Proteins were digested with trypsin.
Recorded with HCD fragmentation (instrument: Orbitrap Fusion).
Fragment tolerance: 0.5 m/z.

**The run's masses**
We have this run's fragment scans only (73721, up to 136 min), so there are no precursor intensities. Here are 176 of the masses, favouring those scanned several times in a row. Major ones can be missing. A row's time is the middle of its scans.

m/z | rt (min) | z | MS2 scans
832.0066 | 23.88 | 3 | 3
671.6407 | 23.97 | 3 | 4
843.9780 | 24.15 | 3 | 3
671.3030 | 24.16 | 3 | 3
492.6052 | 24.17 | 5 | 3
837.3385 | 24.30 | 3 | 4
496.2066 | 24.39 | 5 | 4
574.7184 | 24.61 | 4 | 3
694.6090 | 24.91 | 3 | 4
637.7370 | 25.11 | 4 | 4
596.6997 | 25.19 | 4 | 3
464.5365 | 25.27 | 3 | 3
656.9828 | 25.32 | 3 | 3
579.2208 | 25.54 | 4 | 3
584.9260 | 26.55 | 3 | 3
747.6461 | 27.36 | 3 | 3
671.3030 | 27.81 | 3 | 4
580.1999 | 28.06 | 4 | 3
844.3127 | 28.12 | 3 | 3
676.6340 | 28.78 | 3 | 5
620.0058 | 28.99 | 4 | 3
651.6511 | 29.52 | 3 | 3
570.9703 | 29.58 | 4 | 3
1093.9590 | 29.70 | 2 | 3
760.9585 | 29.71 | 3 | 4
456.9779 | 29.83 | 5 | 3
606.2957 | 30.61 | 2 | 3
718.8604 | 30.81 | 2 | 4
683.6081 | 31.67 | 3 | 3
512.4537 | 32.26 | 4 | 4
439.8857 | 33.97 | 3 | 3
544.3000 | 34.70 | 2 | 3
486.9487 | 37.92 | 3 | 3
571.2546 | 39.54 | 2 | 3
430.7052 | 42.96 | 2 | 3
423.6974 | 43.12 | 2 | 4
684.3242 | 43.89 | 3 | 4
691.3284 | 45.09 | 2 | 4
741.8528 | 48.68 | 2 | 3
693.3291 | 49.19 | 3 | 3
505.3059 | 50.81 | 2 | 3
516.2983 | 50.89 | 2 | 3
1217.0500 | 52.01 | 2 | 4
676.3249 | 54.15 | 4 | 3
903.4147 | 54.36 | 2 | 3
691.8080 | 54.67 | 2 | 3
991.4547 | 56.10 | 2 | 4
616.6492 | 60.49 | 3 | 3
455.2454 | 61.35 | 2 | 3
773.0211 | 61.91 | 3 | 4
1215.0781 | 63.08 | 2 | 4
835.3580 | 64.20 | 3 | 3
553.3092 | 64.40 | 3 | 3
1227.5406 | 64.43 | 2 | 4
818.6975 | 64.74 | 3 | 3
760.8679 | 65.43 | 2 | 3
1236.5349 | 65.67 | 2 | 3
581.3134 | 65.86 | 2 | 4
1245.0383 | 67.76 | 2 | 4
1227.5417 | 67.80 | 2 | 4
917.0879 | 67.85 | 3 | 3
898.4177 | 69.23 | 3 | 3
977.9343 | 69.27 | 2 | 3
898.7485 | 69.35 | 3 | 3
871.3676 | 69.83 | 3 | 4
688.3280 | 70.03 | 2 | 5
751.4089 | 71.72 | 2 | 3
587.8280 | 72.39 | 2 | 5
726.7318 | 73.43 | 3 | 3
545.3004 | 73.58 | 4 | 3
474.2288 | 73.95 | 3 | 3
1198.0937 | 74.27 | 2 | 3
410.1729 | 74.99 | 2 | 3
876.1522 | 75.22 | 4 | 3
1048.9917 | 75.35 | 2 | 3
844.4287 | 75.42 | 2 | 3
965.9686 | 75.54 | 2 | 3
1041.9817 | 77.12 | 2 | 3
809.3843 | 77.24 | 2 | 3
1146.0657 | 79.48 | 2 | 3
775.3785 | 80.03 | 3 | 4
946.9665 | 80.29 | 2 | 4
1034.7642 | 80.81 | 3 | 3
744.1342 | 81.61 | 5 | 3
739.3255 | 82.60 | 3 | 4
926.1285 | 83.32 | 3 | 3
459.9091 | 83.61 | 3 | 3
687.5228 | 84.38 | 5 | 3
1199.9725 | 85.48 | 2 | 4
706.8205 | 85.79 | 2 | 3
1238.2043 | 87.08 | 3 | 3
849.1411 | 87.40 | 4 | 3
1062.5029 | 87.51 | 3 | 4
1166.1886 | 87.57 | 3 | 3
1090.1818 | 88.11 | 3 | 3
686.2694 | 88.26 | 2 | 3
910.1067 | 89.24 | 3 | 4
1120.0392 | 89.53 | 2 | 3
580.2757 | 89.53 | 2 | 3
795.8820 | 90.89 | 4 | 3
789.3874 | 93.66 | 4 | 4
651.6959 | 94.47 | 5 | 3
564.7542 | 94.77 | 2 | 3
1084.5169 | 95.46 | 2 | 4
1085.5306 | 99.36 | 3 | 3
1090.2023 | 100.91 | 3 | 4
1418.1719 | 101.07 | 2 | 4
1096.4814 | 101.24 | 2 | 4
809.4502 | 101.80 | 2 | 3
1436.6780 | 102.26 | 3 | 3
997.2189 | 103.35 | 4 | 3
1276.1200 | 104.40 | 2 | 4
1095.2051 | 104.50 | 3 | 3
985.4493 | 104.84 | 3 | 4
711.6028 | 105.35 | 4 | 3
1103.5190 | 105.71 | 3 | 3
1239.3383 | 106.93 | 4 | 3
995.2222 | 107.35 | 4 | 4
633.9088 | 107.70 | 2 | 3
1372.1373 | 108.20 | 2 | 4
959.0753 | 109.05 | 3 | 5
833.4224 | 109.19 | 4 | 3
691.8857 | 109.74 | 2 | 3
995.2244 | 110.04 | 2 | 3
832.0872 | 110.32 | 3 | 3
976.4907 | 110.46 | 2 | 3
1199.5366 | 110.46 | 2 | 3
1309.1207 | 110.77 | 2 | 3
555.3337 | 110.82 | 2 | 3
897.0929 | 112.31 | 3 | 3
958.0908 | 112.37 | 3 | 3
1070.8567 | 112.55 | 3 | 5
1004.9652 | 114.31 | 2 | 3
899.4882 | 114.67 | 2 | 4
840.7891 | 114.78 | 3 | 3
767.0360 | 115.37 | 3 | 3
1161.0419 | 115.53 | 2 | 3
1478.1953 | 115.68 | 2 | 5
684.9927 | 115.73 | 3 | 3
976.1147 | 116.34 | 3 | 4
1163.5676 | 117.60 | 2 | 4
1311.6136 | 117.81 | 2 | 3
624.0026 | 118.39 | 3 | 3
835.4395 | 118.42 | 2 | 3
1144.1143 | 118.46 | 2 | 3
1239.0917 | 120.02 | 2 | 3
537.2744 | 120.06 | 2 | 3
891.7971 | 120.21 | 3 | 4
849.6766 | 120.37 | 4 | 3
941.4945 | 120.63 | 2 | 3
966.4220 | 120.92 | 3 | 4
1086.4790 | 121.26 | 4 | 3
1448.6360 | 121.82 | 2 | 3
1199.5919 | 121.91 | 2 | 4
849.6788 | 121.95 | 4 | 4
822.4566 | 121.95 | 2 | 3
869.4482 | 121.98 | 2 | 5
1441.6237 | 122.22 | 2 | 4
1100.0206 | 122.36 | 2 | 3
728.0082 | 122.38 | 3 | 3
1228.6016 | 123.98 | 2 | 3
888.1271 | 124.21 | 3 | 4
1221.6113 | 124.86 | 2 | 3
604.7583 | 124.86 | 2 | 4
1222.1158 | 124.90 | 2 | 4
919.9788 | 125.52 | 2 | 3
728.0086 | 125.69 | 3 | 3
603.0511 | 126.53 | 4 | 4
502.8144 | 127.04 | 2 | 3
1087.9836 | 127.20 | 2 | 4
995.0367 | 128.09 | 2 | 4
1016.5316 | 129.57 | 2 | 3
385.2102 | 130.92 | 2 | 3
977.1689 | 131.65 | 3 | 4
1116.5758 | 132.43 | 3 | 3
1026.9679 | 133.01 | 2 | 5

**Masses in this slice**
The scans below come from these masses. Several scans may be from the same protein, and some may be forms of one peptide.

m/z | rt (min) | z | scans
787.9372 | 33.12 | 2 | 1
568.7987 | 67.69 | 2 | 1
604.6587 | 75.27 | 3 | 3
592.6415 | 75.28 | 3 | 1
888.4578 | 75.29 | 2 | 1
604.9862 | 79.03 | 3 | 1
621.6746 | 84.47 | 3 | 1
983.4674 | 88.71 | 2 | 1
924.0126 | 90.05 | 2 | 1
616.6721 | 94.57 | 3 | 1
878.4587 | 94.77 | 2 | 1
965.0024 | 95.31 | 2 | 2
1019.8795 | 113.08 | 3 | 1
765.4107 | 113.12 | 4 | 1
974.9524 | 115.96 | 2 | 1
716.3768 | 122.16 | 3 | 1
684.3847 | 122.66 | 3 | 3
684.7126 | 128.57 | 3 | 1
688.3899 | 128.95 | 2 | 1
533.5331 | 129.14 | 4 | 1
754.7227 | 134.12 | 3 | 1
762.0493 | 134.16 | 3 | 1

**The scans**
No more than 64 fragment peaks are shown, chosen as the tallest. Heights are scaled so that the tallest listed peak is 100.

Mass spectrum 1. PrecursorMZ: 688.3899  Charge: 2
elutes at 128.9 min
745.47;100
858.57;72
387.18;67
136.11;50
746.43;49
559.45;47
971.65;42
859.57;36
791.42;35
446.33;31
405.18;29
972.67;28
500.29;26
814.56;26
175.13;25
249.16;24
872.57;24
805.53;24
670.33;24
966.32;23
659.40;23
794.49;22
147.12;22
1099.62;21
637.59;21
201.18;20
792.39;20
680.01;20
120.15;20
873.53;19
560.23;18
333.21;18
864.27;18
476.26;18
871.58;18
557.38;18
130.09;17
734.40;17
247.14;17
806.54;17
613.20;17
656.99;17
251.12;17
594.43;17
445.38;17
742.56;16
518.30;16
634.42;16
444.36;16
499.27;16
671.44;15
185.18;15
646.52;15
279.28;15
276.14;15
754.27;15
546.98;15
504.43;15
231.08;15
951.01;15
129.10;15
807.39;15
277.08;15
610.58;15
Annotation:
mz,ion
120.15,immonium F
175.13,y1
249.16,a2
333.21,y3
387.18,b3-H2O
405.18,b3
446.33,y4
500.29,b4-H2O
518.30,b4
559.45,y5
745.47,y6
746.43,y6 13C
858.57,y7
859.57,y7 13C
971.65,y8
972.67,y8 13C
1099.62,y9
Leading candidate: EFQLLWLLASR, firm

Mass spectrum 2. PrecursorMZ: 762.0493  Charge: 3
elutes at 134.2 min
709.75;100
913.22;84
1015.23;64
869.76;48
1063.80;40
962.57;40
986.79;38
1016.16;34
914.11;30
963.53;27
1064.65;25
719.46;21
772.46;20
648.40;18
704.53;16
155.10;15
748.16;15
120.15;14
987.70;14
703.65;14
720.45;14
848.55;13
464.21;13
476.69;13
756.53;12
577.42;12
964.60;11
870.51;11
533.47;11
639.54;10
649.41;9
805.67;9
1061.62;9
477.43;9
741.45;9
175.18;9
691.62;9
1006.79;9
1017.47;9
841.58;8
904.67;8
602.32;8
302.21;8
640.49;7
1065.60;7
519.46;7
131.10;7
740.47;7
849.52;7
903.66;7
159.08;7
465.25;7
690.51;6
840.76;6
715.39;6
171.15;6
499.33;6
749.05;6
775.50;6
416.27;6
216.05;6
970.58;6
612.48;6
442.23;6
Annotation: no ion series assigned
Leading candidate: no peptide assigned

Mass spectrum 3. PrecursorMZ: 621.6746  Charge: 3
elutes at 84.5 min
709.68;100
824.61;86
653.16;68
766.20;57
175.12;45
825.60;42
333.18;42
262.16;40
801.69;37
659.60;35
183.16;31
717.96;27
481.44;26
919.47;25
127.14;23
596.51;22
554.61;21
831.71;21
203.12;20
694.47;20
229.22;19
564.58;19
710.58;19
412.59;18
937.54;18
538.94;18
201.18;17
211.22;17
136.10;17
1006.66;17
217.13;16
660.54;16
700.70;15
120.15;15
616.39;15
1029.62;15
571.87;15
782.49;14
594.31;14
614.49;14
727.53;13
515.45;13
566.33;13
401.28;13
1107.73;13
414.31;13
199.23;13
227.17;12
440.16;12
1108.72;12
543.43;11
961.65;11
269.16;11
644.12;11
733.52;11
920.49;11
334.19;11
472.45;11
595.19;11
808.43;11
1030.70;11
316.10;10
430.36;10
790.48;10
Annotation:
mz,ion
120.15,a1
175.12,y1
262.16,b2
316.10,b3-NH3
333.18,b3
430.36,y4
481.44,y9++
538.94,y10++
543.43,y5
596.51,y11++ or y6-H2O
614.49,y6
653.16,y12++
709.68,y13++
727.53,y7
766.20,y14++
801.69,y15++
824.61,y8
825.60,y8 13C
961.65,y9
Leading candidate: M[+15.9949]NAIIIDDHPLAIAAIR, firm

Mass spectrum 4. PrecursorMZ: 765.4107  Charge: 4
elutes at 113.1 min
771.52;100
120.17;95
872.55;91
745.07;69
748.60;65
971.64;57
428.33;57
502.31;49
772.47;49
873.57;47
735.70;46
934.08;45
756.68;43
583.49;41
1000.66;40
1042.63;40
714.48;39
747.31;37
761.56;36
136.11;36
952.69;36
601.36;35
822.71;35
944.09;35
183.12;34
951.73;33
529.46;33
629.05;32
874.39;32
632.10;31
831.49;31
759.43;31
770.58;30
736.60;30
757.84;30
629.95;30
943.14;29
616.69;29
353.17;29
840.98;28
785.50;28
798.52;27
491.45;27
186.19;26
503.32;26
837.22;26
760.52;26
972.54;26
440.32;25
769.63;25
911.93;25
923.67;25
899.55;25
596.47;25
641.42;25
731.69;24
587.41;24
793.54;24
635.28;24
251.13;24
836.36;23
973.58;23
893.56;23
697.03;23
Annotation:
mz,ion
120.17,immonium F
353.17,b4-NH3
502.31,y4
596.47,b13++
601.36,y5
632.10,b14++
714.48,y6
745.07,b16++
771.52,y7
772.47,y7 13C
785.50,y15++
793.54,b17++
840.98,b18-H2O++ or y16-H2O++
872.55,y8
873.57,y8 13C
923.67,b19++
934.08,y18++
943.14,b20-H2O++
971.64,y9
972.54,y9 13C
1042.63,y10
Leading candidate: QAGIALAGGHSIDAPEPIFGLAVTGIVPTER picked at isotope +1, fair / Q[+0.9840]AGIALAGGHSIDAPEPIFGLAVTGIVPTER, speculative
The 1 Da shift has two readings: isotope or deamidation.

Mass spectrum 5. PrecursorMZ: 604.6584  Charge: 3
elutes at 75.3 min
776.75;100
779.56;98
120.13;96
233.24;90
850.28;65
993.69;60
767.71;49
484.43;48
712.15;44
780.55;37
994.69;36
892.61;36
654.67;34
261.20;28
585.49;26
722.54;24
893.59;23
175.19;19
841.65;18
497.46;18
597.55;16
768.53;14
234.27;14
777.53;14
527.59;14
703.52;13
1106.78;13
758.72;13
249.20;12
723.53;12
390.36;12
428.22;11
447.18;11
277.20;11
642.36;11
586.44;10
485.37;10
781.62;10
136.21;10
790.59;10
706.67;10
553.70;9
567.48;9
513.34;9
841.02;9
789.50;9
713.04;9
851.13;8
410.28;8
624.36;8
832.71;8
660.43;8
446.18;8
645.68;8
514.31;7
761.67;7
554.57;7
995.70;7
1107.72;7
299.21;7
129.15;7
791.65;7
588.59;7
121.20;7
Annotation:
mz,ion
120.13,immonium F
175.19,y1
233.24,a2
261.20,b2
390.36,b3 or y7++
447.18,y8++
484.43,y4
485.37,y4 13C
497.46,y9++
567.48,y5-H2O
585.49,y5
586.44,y5 13C
588.59,y11-H2O++
597.55,y11++
645.68,y12-H2O++
654.67,y12++
712.15,y13++
722.54,y6
723.53,y6 13C
776.75,y14++
779.56,y7
780.55,y7 13C
841.02,y15-H2O++
850.28,y15++
892.61,y8
893.59,y8 13C
993.69,y9
994.69,y9 13C
1106.78,y10
1107.72,y10 13C
Leading candidate: IFEDNSLTIGHTPLVR, firm

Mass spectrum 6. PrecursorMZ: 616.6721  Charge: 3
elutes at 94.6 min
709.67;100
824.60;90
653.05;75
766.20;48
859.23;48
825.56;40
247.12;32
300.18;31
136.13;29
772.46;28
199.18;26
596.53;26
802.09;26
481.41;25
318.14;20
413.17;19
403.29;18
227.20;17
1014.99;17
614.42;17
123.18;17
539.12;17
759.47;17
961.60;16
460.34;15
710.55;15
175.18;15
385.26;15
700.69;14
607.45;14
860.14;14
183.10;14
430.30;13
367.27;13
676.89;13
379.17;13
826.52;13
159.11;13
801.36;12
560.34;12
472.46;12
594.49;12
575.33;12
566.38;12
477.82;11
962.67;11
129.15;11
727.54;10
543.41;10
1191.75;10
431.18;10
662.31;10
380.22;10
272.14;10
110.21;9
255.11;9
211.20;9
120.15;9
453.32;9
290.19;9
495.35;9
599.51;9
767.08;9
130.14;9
Compared with scan 3, the neutral mass is about 15.01 Da lighter. Recurring here: scan 3's y8, y9, y9++, y10++, y12++, y13++, y14++ and y15++. Shifted by that mass: that scan's b2 to 247.12, b3 to 318.14.
Annotation:
mz,ion
110.21,immonium H
175.18,y1
247.12,b2
290.19,a3
300.18,b3-H2O
318.14,b3
413.17,b4-H2O or y8++
430.30,y4
481.41,y9++
539.12,y10++
543.41,y5
596.53,y11++
614.42,y6
653.05,y12++
709.67,y13++
727.54,y7
766.20,y14++
772.46,b7
801.36,y15++
824.60,y8
825.56,y8 13C
859.23,y16++
961.60,y9
962.67,y9 13C
1191.75,y11
Leading candidate: MN[+0.9840]AIIIDDHPLAIAAIR, firm

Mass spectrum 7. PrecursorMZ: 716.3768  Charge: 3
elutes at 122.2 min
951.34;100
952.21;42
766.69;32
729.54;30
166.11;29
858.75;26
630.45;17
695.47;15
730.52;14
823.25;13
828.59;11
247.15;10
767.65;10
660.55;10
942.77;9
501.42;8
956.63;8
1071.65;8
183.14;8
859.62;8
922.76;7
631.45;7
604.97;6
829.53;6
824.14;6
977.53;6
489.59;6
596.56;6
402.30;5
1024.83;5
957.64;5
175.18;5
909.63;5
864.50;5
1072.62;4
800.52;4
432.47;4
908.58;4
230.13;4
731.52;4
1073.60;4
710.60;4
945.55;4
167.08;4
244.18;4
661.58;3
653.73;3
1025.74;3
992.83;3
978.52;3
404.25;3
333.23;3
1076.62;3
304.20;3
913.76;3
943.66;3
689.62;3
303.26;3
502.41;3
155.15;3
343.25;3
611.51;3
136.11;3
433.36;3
Annotation:
mz,ion
175.18,y1
247.15,b2
303.26,y2
304.20,b3
402.30,y3
404.25,a4
501.42,y4
502.41,y4 13C
596.56,b11++
630.45,y5
631.45,y5 13C
660.55,b12++
695.47,b7-H2O
729.54,y6
730.52,y6 13C
766.69,y13++
823.25,y14++
828.59,y7
829.53,y7 13C
858.75,y15++
864.50,b8
922.76,y16++
951.34,y17++
956.63,y8
957.64,y8 13C
977.53,b9
978.52,b9 13C
1024.83,y18++
1071.65,y9
1072.62,y9 13C
1076.62,b10
Leading candidate: VM[+15.9949]GQALPELVDQVVEVVQR with a sodium ion in place of a proton (+21.982 Da); the site is not settled, good

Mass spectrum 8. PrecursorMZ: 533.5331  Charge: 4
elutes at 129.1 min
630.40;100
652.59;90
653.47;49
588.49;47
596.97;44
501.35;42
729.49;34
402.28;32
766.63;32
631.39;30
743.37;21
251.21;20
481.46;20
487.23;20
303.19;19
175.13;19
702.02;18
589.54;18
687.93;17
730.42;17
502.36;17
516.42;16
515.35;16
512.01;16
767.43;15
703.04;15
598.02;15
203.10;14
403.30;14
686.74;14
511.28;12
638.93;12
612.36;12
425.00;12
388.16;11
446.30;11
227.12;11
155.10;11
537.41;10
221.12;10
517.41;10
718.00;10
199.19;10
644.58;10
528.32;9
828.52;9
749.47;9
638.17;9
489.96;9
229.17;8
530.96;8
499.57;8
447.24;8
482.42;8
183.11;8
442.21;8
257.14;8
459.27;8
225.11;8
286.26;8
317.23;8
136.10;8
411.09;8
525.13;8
Annotation: no ion series assigned
Leading candidate: unidentified

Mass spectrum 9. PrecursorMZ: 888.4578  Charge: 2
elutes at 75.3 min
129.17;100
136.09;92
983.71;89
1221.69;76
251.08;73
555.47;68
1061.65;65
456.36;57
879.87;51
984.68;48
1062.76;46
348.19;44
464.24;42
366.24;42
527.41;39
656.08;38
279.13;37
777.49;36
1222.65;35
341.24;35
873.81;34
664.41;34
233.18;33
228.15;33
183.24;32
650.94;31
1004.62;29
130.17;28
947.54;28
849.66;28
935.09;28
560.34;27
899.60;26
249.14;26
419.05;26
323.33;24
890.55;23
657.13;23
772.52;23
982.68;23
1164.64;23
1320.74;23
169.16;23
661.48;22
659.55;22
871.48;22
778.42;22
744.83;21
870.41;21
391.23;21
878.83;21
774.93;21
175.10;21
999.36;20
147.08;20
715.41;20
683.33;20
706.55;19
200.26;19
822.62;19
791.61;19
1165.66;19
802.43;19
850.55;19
Annotation:
mz,ion
175.10,y1
200.26,a2
228.15,b2 or y2-H2O
323.33,b3-H2O
341.24,b3
456.36,b4
464.24,y4
527.41,a5
555.47,b5
664.41,y6
715.41,b7
772.52,b8
774.93,y16++
777.49,y7
778.42,y7 13C
879.87,precursor-H2O++
890.55,y8
947.54,y9
982.68,b11-NH3
1004.62,y10
1061.65,y11
1062.76,y11 13C
1164.64,y12
1165.66,y12 13C
1221.69,y13
1222.65,y13 13C
1320.74,y14
Leading candidate: KVLDVGCGGGILAESMAR, good

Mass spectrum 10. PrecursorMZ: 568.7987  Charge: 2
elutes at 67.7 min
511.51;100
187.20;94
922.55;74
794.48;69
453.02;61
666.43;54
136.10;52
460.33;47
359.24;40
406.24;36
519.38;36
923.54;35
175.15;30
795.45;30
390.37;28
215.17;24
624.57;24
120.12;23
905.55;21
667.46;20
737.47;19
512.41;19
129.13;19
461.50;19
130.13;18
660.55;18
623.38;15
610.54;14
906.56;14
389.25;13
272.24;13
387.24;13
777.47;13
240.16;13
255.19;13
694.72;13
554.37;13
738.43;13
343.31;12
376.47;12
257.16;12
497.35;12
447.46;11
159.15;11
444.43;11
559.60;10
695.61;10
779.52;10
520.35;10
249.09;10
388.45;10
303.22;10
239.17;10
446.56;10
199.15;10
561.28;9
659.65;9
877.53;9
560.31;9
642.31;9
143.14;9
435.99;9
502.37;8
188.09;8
Annotation:
mz,ion
120.12,immonium F
175.15,y1
187.20,a2
215.17,b2
303.22,y2
343.31,b3
389.25,y3-NH3
406.24,y3
519.38,y4
520.35,y4 13C
666.43,y5
667.46,y5 13C
777.47,y6-NH3
794.48,y6
795.45,y6 13C
922.55,y7
923.54,y7 13C
Leading candidate: TLQQFLCQR, good

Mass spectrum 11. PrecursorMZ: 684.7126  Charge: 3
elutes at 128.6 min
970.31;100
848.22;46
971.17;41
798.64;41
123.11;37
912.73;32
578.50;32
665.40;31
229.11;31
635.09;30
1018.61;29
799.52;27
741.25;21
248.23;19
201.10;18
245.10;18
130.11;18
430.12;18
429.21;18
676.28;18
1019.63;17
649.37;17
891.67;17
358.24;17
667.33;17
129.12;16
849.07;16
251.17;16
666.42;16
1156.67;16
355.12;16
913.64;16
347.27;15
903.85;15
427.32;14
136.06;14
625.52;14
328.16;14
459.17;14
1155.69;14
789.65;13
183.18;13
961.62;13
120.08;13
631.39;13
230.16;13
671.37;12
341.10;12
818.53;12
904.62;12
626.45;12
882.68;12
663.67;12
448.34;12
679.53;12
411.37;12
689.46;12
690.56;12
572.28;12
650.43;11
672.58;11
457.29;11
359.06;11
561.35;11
Annotation:
mz,ion
129.12,y1-H2O
130.11,y1-NH3
201.10,a2
229.11,b2
248.23,y2
341.10,b3-NH3
347.27,y3
358.24,b3
448.34,y4
457.29,b4
561.35,y5 or b10++
572.28,b5
578.50,y10++
635.09,y11++
667.33,b6-H2O
671.37,y6-H2O
689.46,y6
741.25,y13++
798.64,y14++
818.53,y7
848.22,y15++
912.73,y16++
970.31,y17++
1018.61,y9
1019.63,y9 13C
1155.69,y10
Leading candidate: LN[+0.9840]EVDLVLHSLEQITVTK, firm

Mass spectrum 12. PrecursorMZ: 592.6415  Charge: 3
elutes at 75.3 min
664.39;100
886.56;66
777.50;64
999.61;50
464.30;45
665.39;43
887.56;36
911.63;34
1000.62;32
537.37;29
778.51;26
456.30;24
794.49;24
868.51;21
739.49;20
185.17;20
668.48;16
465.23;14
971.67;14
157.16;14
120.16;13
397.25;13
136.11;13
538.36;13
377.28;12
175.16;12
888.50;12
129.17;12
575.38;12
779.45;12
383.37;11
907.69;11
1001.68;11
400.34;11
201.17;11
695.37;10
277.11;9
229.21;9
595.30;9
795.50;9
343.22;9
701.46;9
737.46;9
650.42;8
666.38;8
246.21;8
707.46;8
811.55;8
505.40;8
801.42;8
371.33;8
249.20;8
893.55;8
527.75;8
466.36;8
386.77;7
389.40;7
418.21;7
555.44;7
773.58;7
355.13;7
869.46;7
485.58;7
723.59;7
The same neutral mass as scan 9, in a different charge state and at about the same time. Shared peaks include scan 9's b4, b5, y1, y4, y6 and y7.
Annotation:
mz,ion
157.16,y1-H2O
175.16,y1
246.21,y2
377.28,y3
386.77,b8++
389.40,y7++
456.30,b4
464.30,y4
465.23,y4 13C
537.37,b5-H2O
555.44,b5
575.38,y5-H2O
664.39,y6
665.39,y6 13C
777.50,y7
778.51,y7 13C
801.42,b17++
868.51,b10-H2O
886.56,b10
887.56,b10 13C
999.61,b11
1000.62,b11 13C
Leading candidate: KVLDVGCGGGILAESMAR, good

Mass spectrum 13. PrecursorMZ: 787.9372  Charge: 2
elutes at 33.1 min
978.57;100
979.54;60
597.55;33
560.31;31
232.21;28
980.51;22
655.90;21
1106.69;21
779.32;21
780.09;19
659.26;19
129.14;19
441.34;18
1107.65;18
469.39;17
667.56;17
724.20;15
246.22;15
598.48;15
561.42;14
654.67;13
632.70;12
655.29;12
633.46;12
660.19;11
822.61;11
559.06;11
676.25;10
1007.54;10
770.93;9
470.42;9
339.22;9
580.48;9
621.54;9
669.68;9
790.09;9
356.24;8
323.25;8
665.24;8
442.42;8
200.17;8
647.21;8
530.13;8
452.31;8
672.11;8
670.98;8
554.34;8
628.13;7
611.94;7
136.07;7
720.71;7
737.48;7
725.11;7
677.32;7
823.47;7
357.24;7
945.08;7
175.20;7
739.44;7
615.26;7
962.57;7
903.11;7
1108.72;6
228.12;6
Annotation:
mz,ion
175.20,y1
232.21,y2
339.22,b3-NH3
356.24,b3
441.34,y8++ or a4
452.31,b4-NH3
469.39,b4
580.48,b5-NH3
597.55,b5
598.48,b5 13C
667.56,y12++
724.20,y13++
962.57,b9-H2O
978.57,y9
979.54,y9 13C
1106.69,y10
1107.65,y10 13C
Leading candidate: KLNIKPGQTTFDGR, firm

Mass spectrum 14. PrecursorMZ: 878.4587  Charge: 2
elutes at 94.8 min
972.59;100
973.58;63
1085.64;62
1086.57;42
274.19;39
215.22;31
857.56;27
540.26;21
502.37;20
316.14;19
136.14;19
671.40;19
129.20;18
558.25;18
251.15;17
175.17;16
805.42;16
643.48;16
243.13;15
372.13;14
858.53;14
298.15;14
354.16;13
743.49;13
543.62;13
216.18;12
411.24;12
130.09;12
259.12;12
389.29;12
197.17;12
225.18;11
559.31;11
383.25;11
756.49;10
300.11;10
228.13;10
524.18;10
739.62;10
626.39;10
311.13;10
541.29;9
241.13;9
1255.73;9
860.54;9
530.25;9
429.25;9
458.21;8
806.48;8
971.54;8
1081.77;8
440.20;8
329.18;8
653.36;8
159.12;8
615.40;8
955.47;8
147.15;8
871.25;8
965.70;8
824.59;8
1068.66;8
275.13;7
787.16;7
Annotation:
mz,ion
175.17,y1
215.22,a2
225.18,b2-H2O
243.13,b2
274.19,y2
354.16,b3-H2O
372.13,b3
389.29,y3
502.37,y4
530.25,a5
540.26,b5-H2O
541.29,b5-H2O 13C
543.62,y9++
558.25,b5
615.40,y5
653.36,b6-H2O
671.40,b6
743.49,y6
756.49,a7
858.53,y7
955.47,y8-NH3
972.59,y8
973.58,y8 13C
1068.66,y9-NH3
1085.64,y9
1086.57,y9 13C
1255.73,y11
Leading candidate: EIEEGLINN[+0.9840]QILDVR, tentative / EIEEGLIN[+0.9840]NQILDVR, tentative
The site of the modification is ambiguous.

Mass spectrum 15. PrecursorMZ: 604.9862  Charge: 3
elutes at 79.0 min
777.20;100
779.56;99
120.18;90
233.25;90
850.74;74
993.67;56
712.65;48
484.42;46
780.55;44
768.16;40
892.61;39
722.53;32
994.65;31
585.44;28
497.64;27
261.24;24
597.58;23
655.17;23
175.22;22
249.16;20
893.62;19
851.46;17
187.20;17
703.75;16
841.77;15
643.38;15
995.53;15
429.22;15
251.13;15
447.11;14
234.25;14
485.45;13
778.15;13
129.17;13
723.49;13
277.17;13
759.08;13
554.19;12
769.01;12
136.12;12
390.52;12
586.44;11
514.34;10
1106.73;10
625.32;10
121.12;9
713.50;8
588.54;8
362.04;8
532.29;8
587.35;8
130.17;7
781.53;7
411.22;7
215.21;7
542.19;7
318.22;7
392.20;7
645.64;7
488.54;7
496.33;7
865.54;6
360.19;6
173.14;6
Against scan 5, the neutral mass is about 0.98 Da heavier. Recurring here: scan 5's y8++, y9, y9++, y10, y11++, y13++, y14++ and y15++.
Annotation:
mz,ion
120.18,immonium F
175.22,y1
233.25,a2
261.24,b2
362.04,y6++
390.52,y7++
447.11,y8++
484.42,y4
485.45,y4 13C
488.54,y9-H2O++
497.64,y9++
554.19,y10++
585.44,y5
586.44,y5 13C
588.54,y11-H2O++
597.58,y11++
655.17,y12++
712.65,y13++
722.53,y6
723.49,y6 13C
768.16,y14-H2O++
777.20,y14++
779.56,y7
780.55,y7 13C
850.74,y15++
892.61,y8
893.62,y8 13C
993.67,y9
994.65,y9 13C
1106.73,y10
Leading candidate: IFEDN[+0.9840]SLTIGHTPLVR, good

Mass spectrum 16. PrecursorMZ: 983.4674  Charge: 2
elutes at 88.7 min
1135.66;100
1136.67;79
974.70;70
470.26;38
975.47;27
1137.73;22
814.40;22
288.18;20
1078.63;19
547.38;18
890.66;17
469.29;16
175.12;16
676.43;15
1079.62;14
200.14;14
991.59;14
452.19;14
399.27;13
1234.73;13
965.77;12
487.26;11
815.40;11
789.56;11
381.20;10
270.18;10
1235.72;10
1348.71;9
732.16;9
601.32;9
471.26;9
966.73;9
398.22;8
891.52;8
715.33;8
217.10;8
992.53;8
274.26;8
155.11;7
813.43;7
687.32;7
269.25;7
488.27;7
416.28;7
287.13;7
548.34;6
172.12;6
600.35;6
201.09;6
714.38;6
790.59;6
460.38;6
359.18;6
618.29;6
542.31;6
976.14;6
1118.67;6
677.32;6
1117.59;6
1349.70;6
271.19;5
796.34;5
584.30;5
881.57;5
Annotation:
mz,ion
172.12,a2
175.12,y1
200.14,b2
269.25,b3-H2O
270.18,b3-NH3
274.26,y2
287.13,b3
398.22,b4-H2O
399.27,b4-NH3
416.28,b4
460.38,y3
469.29,b5-H2O
470.26,b5-NH3
471.26,b5-NH3 13C
487.26,b5
547.38,y4
548.34,y4 13C
600.35,b6-H2O
601.32,b6-NH3
618.29,b6
676.43,y5
677.32,y5 13C
714.38,b7-H2O
715.33,b7-NH3
789.56,y6
790.59,y6 13C
813.43,b8-H2O
814.40,b8-NH3
815.40,b8-NH3 13C
890.66,y7
891.52,y7 13C
974.70,precursor-H2O++
991.59,y8
992.53,y8 13C
1078.63,y9
1079.62,y9 13C
1117.59,y10-H2O
1118.67,y10-NH3
1135.66,y10
1136.67,y10 13C
1234.73,y11
1235.72,y11 13C
1348.71,y12
1349.70,y12 13C
Leading candidate: QASEAMNVGSTTLESWVR, firm

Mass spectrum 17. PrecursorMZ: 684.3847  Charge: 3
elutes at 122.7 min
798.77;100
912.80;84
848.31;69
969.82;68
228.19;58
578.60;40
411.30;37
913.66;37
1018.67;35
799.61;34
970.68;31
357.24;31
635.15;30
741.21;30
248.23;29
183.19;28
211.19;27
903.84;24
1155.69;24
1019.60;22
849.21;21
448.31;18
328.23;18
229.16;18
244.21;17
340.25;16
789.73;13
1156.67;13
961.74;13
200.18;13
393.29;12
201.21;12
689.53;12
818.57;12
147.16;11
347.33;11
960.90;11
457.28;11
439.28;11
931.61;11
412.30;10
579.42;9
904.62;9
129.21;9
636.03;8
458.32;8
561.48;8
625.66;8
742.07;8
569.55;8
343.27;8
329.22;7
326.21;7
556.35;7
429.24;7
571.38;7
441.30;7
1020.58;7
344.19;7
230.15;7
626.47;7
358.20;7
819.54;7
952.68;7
Relative to scan 11, the neutral mass is about 0.98 Da lighter. Recurring here: that scan's y10, y10++, y11++, y13++, y14++, y15++, y16++ and y17++.
Annotation:
mz,ion
129.21,y1-H2O
147.16,y1
200.18,a2
211.19,b2-NH3
228.19,b2
248.23,y2
340.25,b3-NH3
347.33,y3
357.24,b3
358.20,b3 13C
439.28,b4-NH3
448.31,y4
561.48,y5
569.55,y10-H2O++
571.38,b5
578.60,y10++
635.15,y11++
689.53,y6
741.21,y13++
789.73,y14-H2O++
798.77,y14++
818.57,y7
819.54,y7 13C
848.31,y15++
912.80,y16++
931.61,y8
969.82,y17++
1018.67,y9
1019.60,y9 13C
1155.69,y10
1156.67,y10 13C
Leading candidate: LNEVDLVLHSLEQITVTK, firm

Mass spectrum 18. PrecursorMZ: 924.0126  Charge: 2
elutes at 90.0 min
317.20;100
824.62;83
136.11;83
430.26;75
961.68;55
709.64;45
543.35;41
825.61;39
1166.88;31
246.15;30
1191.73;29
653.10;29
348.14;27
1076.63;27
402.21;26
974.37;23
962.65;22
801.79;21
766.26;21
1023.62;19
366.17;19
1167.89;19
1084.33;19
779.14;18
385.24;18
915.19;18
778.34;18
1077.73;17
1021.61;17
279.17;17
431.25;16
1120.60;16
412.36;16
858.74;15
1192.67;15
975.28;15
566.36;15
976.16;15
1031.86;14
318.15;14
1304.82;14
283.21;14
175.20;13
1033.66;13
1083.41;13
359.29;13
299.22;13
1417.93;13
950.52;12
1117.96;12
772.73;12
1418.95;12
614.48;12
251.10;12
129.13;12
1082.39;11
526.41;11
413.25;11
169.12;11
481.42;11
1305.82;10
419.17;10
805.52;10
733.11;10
Against scan 6, this peptide measures about 0.98 Da lighter. Shared peaks include that scan's y6, y8, y9, y9++, y11, y14++, y15++ and y16++.
Annotation:
mz,ion
175.20,y1
246.15,b2
299.22,b3-H2O
317.20,b3
359.29,y3
402.21,a4
412.36,y4-H2O
430.26,b4 or y4
481.42,y9++
526.41,y5-NH3 or b5-NH3
543.35,b5 or y5
614.48,y6
653.10,y12++ or b12++
709.64,y13++ or b13++
766.26,y14++
801.79,y15++
824.62,y8
825.61,y8 13C
858.74,y16++
915.19,precursor-H2O++
961.68,y9
962.65,y9 13C
1023.62,b9
1076.63,y10
1077.73,y10 13C
1120.60,b10
1191.73,y11
1192.67,y11 13C
1304.82,y12
1305.82,y12 13C
1417.93,y13
1418.95,y13 13C
Leading candidate: MNAIIIDDHPLAIAAIR, firm

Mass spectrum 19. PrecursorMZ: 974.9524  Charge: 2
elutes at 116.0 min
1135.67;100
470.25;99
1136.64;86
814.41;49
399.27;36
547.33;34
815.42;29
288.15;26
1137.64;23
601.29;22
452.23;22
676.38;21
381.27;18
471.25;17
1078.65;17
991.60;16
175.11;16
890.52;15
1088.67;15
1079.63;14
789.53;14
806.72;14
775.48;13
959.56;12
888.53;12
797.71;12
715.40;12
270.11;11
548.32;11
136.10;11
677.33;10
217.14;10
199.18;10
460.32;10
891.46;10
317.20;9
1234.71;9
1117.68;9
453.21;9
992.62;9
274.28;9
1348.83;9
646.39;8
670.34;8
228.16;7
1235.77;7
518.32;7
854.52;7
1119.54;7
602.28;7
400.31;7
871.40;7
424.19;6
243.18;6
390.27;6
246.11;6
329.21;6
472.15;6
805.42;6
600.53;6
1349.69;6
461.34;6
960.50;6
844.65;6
Relative to scan 16, this peptide measures about 17.03 Da lighter. Recurring here: that scan's y5, y6, y7, y8, y9, y10, y11 and y12. Moved by the same mass: scan 16's b3 to 270.11, b4 to 399.27, b5 to 470.25, b6 to 601.29.
Annotation:
mz,ion
175.11,y1
270.11,b3
274.28,y2
381.27,b4-H2O
399.27,b4
400.31,b4 13C
452.23,b5-H2O
460.32,y3
470.25,b5
471.25,b5 13C
547.33,y4
548.32,y4 13C
601.29,b6
602.28,b6 13C
676.38,y5
677.33,y5 13C
715.40,b7
789.53,y6
814.41,b8
815.42,b8 13C
854.52,b9-NH3
871.40,b9
890.52,y7
891.46,y7 13C
991.60,y8
992.62,y8 13C
1078.65,y9
1079.63,y9 13C
1117.68,y10-H2O
1135.67,y10
1136.64,y10 13C
1234.71,y11
1235.77,y11 13C
1348.83,y12
1349.69,y12 13C
Leading candidate: [-17.0265]-QASEAMNVGSTTLESWVR, firm

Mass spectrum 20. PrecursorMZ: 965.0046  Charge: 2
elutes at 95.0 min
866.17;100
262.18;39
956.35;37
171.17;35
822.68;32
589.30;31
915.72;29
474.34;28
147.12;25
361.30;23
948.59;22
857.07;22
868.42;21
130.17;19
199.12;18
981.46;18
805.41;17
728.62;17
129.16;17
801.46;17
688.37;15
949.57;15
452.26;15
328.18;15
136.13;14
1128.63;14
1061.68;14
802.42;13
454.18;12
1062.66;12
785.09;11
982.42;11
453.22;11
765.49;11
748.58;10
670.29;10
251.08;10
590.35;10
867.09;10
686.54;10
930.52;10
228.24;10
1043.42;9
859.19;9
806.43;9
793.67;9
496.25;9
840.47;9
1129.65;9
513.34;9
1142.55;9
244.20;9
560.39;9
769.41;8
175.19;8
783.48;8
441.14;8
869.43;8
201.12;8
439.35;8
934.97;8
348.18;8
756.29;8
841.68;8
Annotation:
mz,ion
129.16,y1-H2O
147.12,y1
171.17,a2
199.12,b2
262.18,y2
361.30,y3
474.34,y4
589.30,y5
590.35,y5 13C
688.37,y6
756.29,y13-H2O++
765.49,y13++
783.48,y7-H2O
785.09,b15++ or y14-H2O++
801.46,y7
822.68,y15++
866.17,y16++
868.42,b9
869.43,b9 13C
915.72,y17++
930.52,y8-H2O
948.59,y8
949.57,y8 13C
956.35,precursor-H2O++
981.46,b10
982.42,b10 13C
1061.68,y9
1062.66,y9 13C
1128.63,b11
1129.65,b11 13C
Leading candidate: VVSGGTDN[+0.9840]HLFLVDLVDK, good

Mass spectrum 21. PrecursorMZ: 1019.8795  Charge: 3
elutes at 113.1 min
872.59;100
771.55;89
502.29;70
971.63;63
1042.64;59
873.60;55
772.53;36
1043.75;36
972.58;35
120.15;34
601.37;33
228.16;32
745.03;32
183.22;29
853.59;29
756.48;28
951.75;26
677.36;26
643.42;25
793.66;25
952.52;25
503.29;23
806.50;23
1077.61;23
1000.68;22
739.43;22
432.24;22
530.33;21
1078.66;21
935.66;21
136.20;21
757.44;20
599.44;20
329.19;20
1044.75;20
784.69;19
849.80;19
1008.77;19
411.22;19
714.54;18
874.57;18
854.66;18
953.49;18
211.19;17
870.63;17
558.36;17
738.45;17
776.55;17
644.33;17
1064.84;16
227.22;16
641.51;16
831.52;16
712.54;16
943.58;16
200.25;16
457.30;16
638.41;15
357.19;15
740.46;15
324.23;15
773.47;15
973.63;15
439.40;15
Annotation:
mz,ion
120.15,immonium F
200.25,b2
502.29,y4
503.29,y4 13C
601.37,y5
714.54,y6
739.43,b9
745.03,b16++
771.55,y7
772.53,y7 13C
784.69,b17-H2O++
793.66,b17++
872.59,y8
873.60,y8 13C
971.63,y9
972.58,y9 13C
1008.77,b21++
1042.64,y10
1043.75,y10 13C
Leading candidate: QAGIALAGGHSIDAPEPIFGLAVTGIVPTER, good

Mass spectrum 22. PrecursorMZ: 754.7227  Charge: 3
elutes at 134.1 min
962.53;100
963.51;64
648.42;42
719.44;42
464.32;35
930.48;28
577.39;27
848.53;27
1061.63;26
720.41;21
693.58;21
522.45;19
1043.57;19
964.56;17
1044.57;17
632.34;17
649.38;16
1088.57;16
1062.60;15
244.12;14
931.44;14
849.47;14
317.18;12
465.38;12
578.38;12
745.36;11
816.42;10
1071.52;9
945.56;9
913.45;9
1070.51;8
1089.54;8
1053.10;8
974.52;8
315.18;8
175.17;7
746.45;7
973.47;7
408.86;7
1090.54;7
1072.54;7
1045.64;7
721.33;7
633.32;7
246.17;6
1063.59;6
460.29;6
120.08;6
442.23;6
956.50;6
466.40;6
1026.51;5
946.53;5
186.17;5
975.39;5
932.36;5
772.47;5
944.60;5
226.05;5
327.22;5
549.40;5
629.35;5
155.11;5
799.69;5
Annotation:
mz,ion
120.08,immonium F
175.17,y1
246.17,y2
317.18,y3
442.23,b5-H2O
460.29,b5
464.32,y4
465.38,y4 13C
577.39,y5
578.38,y5 13C
648.42,y6
649.38,y6 13C
719.44,y7
720.41,y7 13C
848.53,y8
849.47,y8 13C
944.60,y9-H2O
945.56,y9-NH3
946.53,y9-NH3 13C
956.50,b11-H2O
962.53,y9
963.51,y9 13C
973.47,b20++
974.52,b11
975.39,b11 13C
1043.57,y10-H2O or y21-H2O++
1061.63,y10
1062.60,y10 13C
1070.51,b12-H2O
1071.52,b12-NH3
1072.54,b12-NH3 13C
1088.57,b12
1089.54,b12 13C
Leading candidate: GTPGFSGADLANLVNEAALFAAR, firm

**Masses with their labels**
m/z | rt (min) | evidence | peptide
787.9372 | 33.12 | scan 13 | KLNIKPGQTTFDGR
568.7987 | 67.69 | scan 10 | TLQQFLCQR
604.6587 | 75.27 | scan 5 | IFEDNSLTIGHTPLVR
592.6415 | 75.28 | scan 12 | KVLDVGCGGGILAESMAR
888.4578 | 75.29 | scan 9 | KVLDVGCGGGILAESMAR
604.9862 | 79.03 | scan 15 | IFEDN[+0.9840]SLTIGHTPLVR
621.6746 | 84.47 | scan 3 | M[+15.9949]NAIIIDDHPLAIAAIR
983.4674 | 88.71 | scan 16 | QASEAMNVGSTTLESWVR
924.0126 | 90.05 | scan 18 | MNAIIIDDHPLAIAAIR
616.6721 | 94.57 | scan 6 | MN[+0.9840]AIIIDDHPLAIAAIR
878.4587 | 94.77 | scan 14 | EIEEGLINN[+0.9840]QILDVR (site uncertain)
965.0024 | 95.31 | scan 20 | VVSGGTDN[+0.9840]HLFLVDLVDK
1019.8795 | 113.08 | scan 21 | QAGIALAGGHSIDAPEPIFGLAVTGIVPTER
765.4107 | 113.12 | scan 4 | QAGIALAGGHSIDAPEPIFGLAVTGIVPTER picked at isotope +1 (uncertain)
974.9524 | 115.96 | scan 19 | [-17.0265]-QASEAMNVGSTTLESWVR
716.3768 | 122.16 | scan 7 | VM[+15.9949]GQALPELVDQVVEVVQR + a sodium ion in place of a proton (+21.982 Da) (site open)
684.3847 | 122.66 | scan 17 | LNEVDLVLHSLEQITVTK
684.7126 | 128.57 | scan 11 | LN[+0.9840]EVDLVLHSLEQITVTK
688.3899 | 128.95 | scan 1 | EFQLLWLLASR
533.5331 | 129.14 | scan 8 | unknown
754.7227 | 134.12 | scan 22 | GTPGFSGADLANLVNEAALFAAR
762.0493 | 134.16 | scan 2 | unknown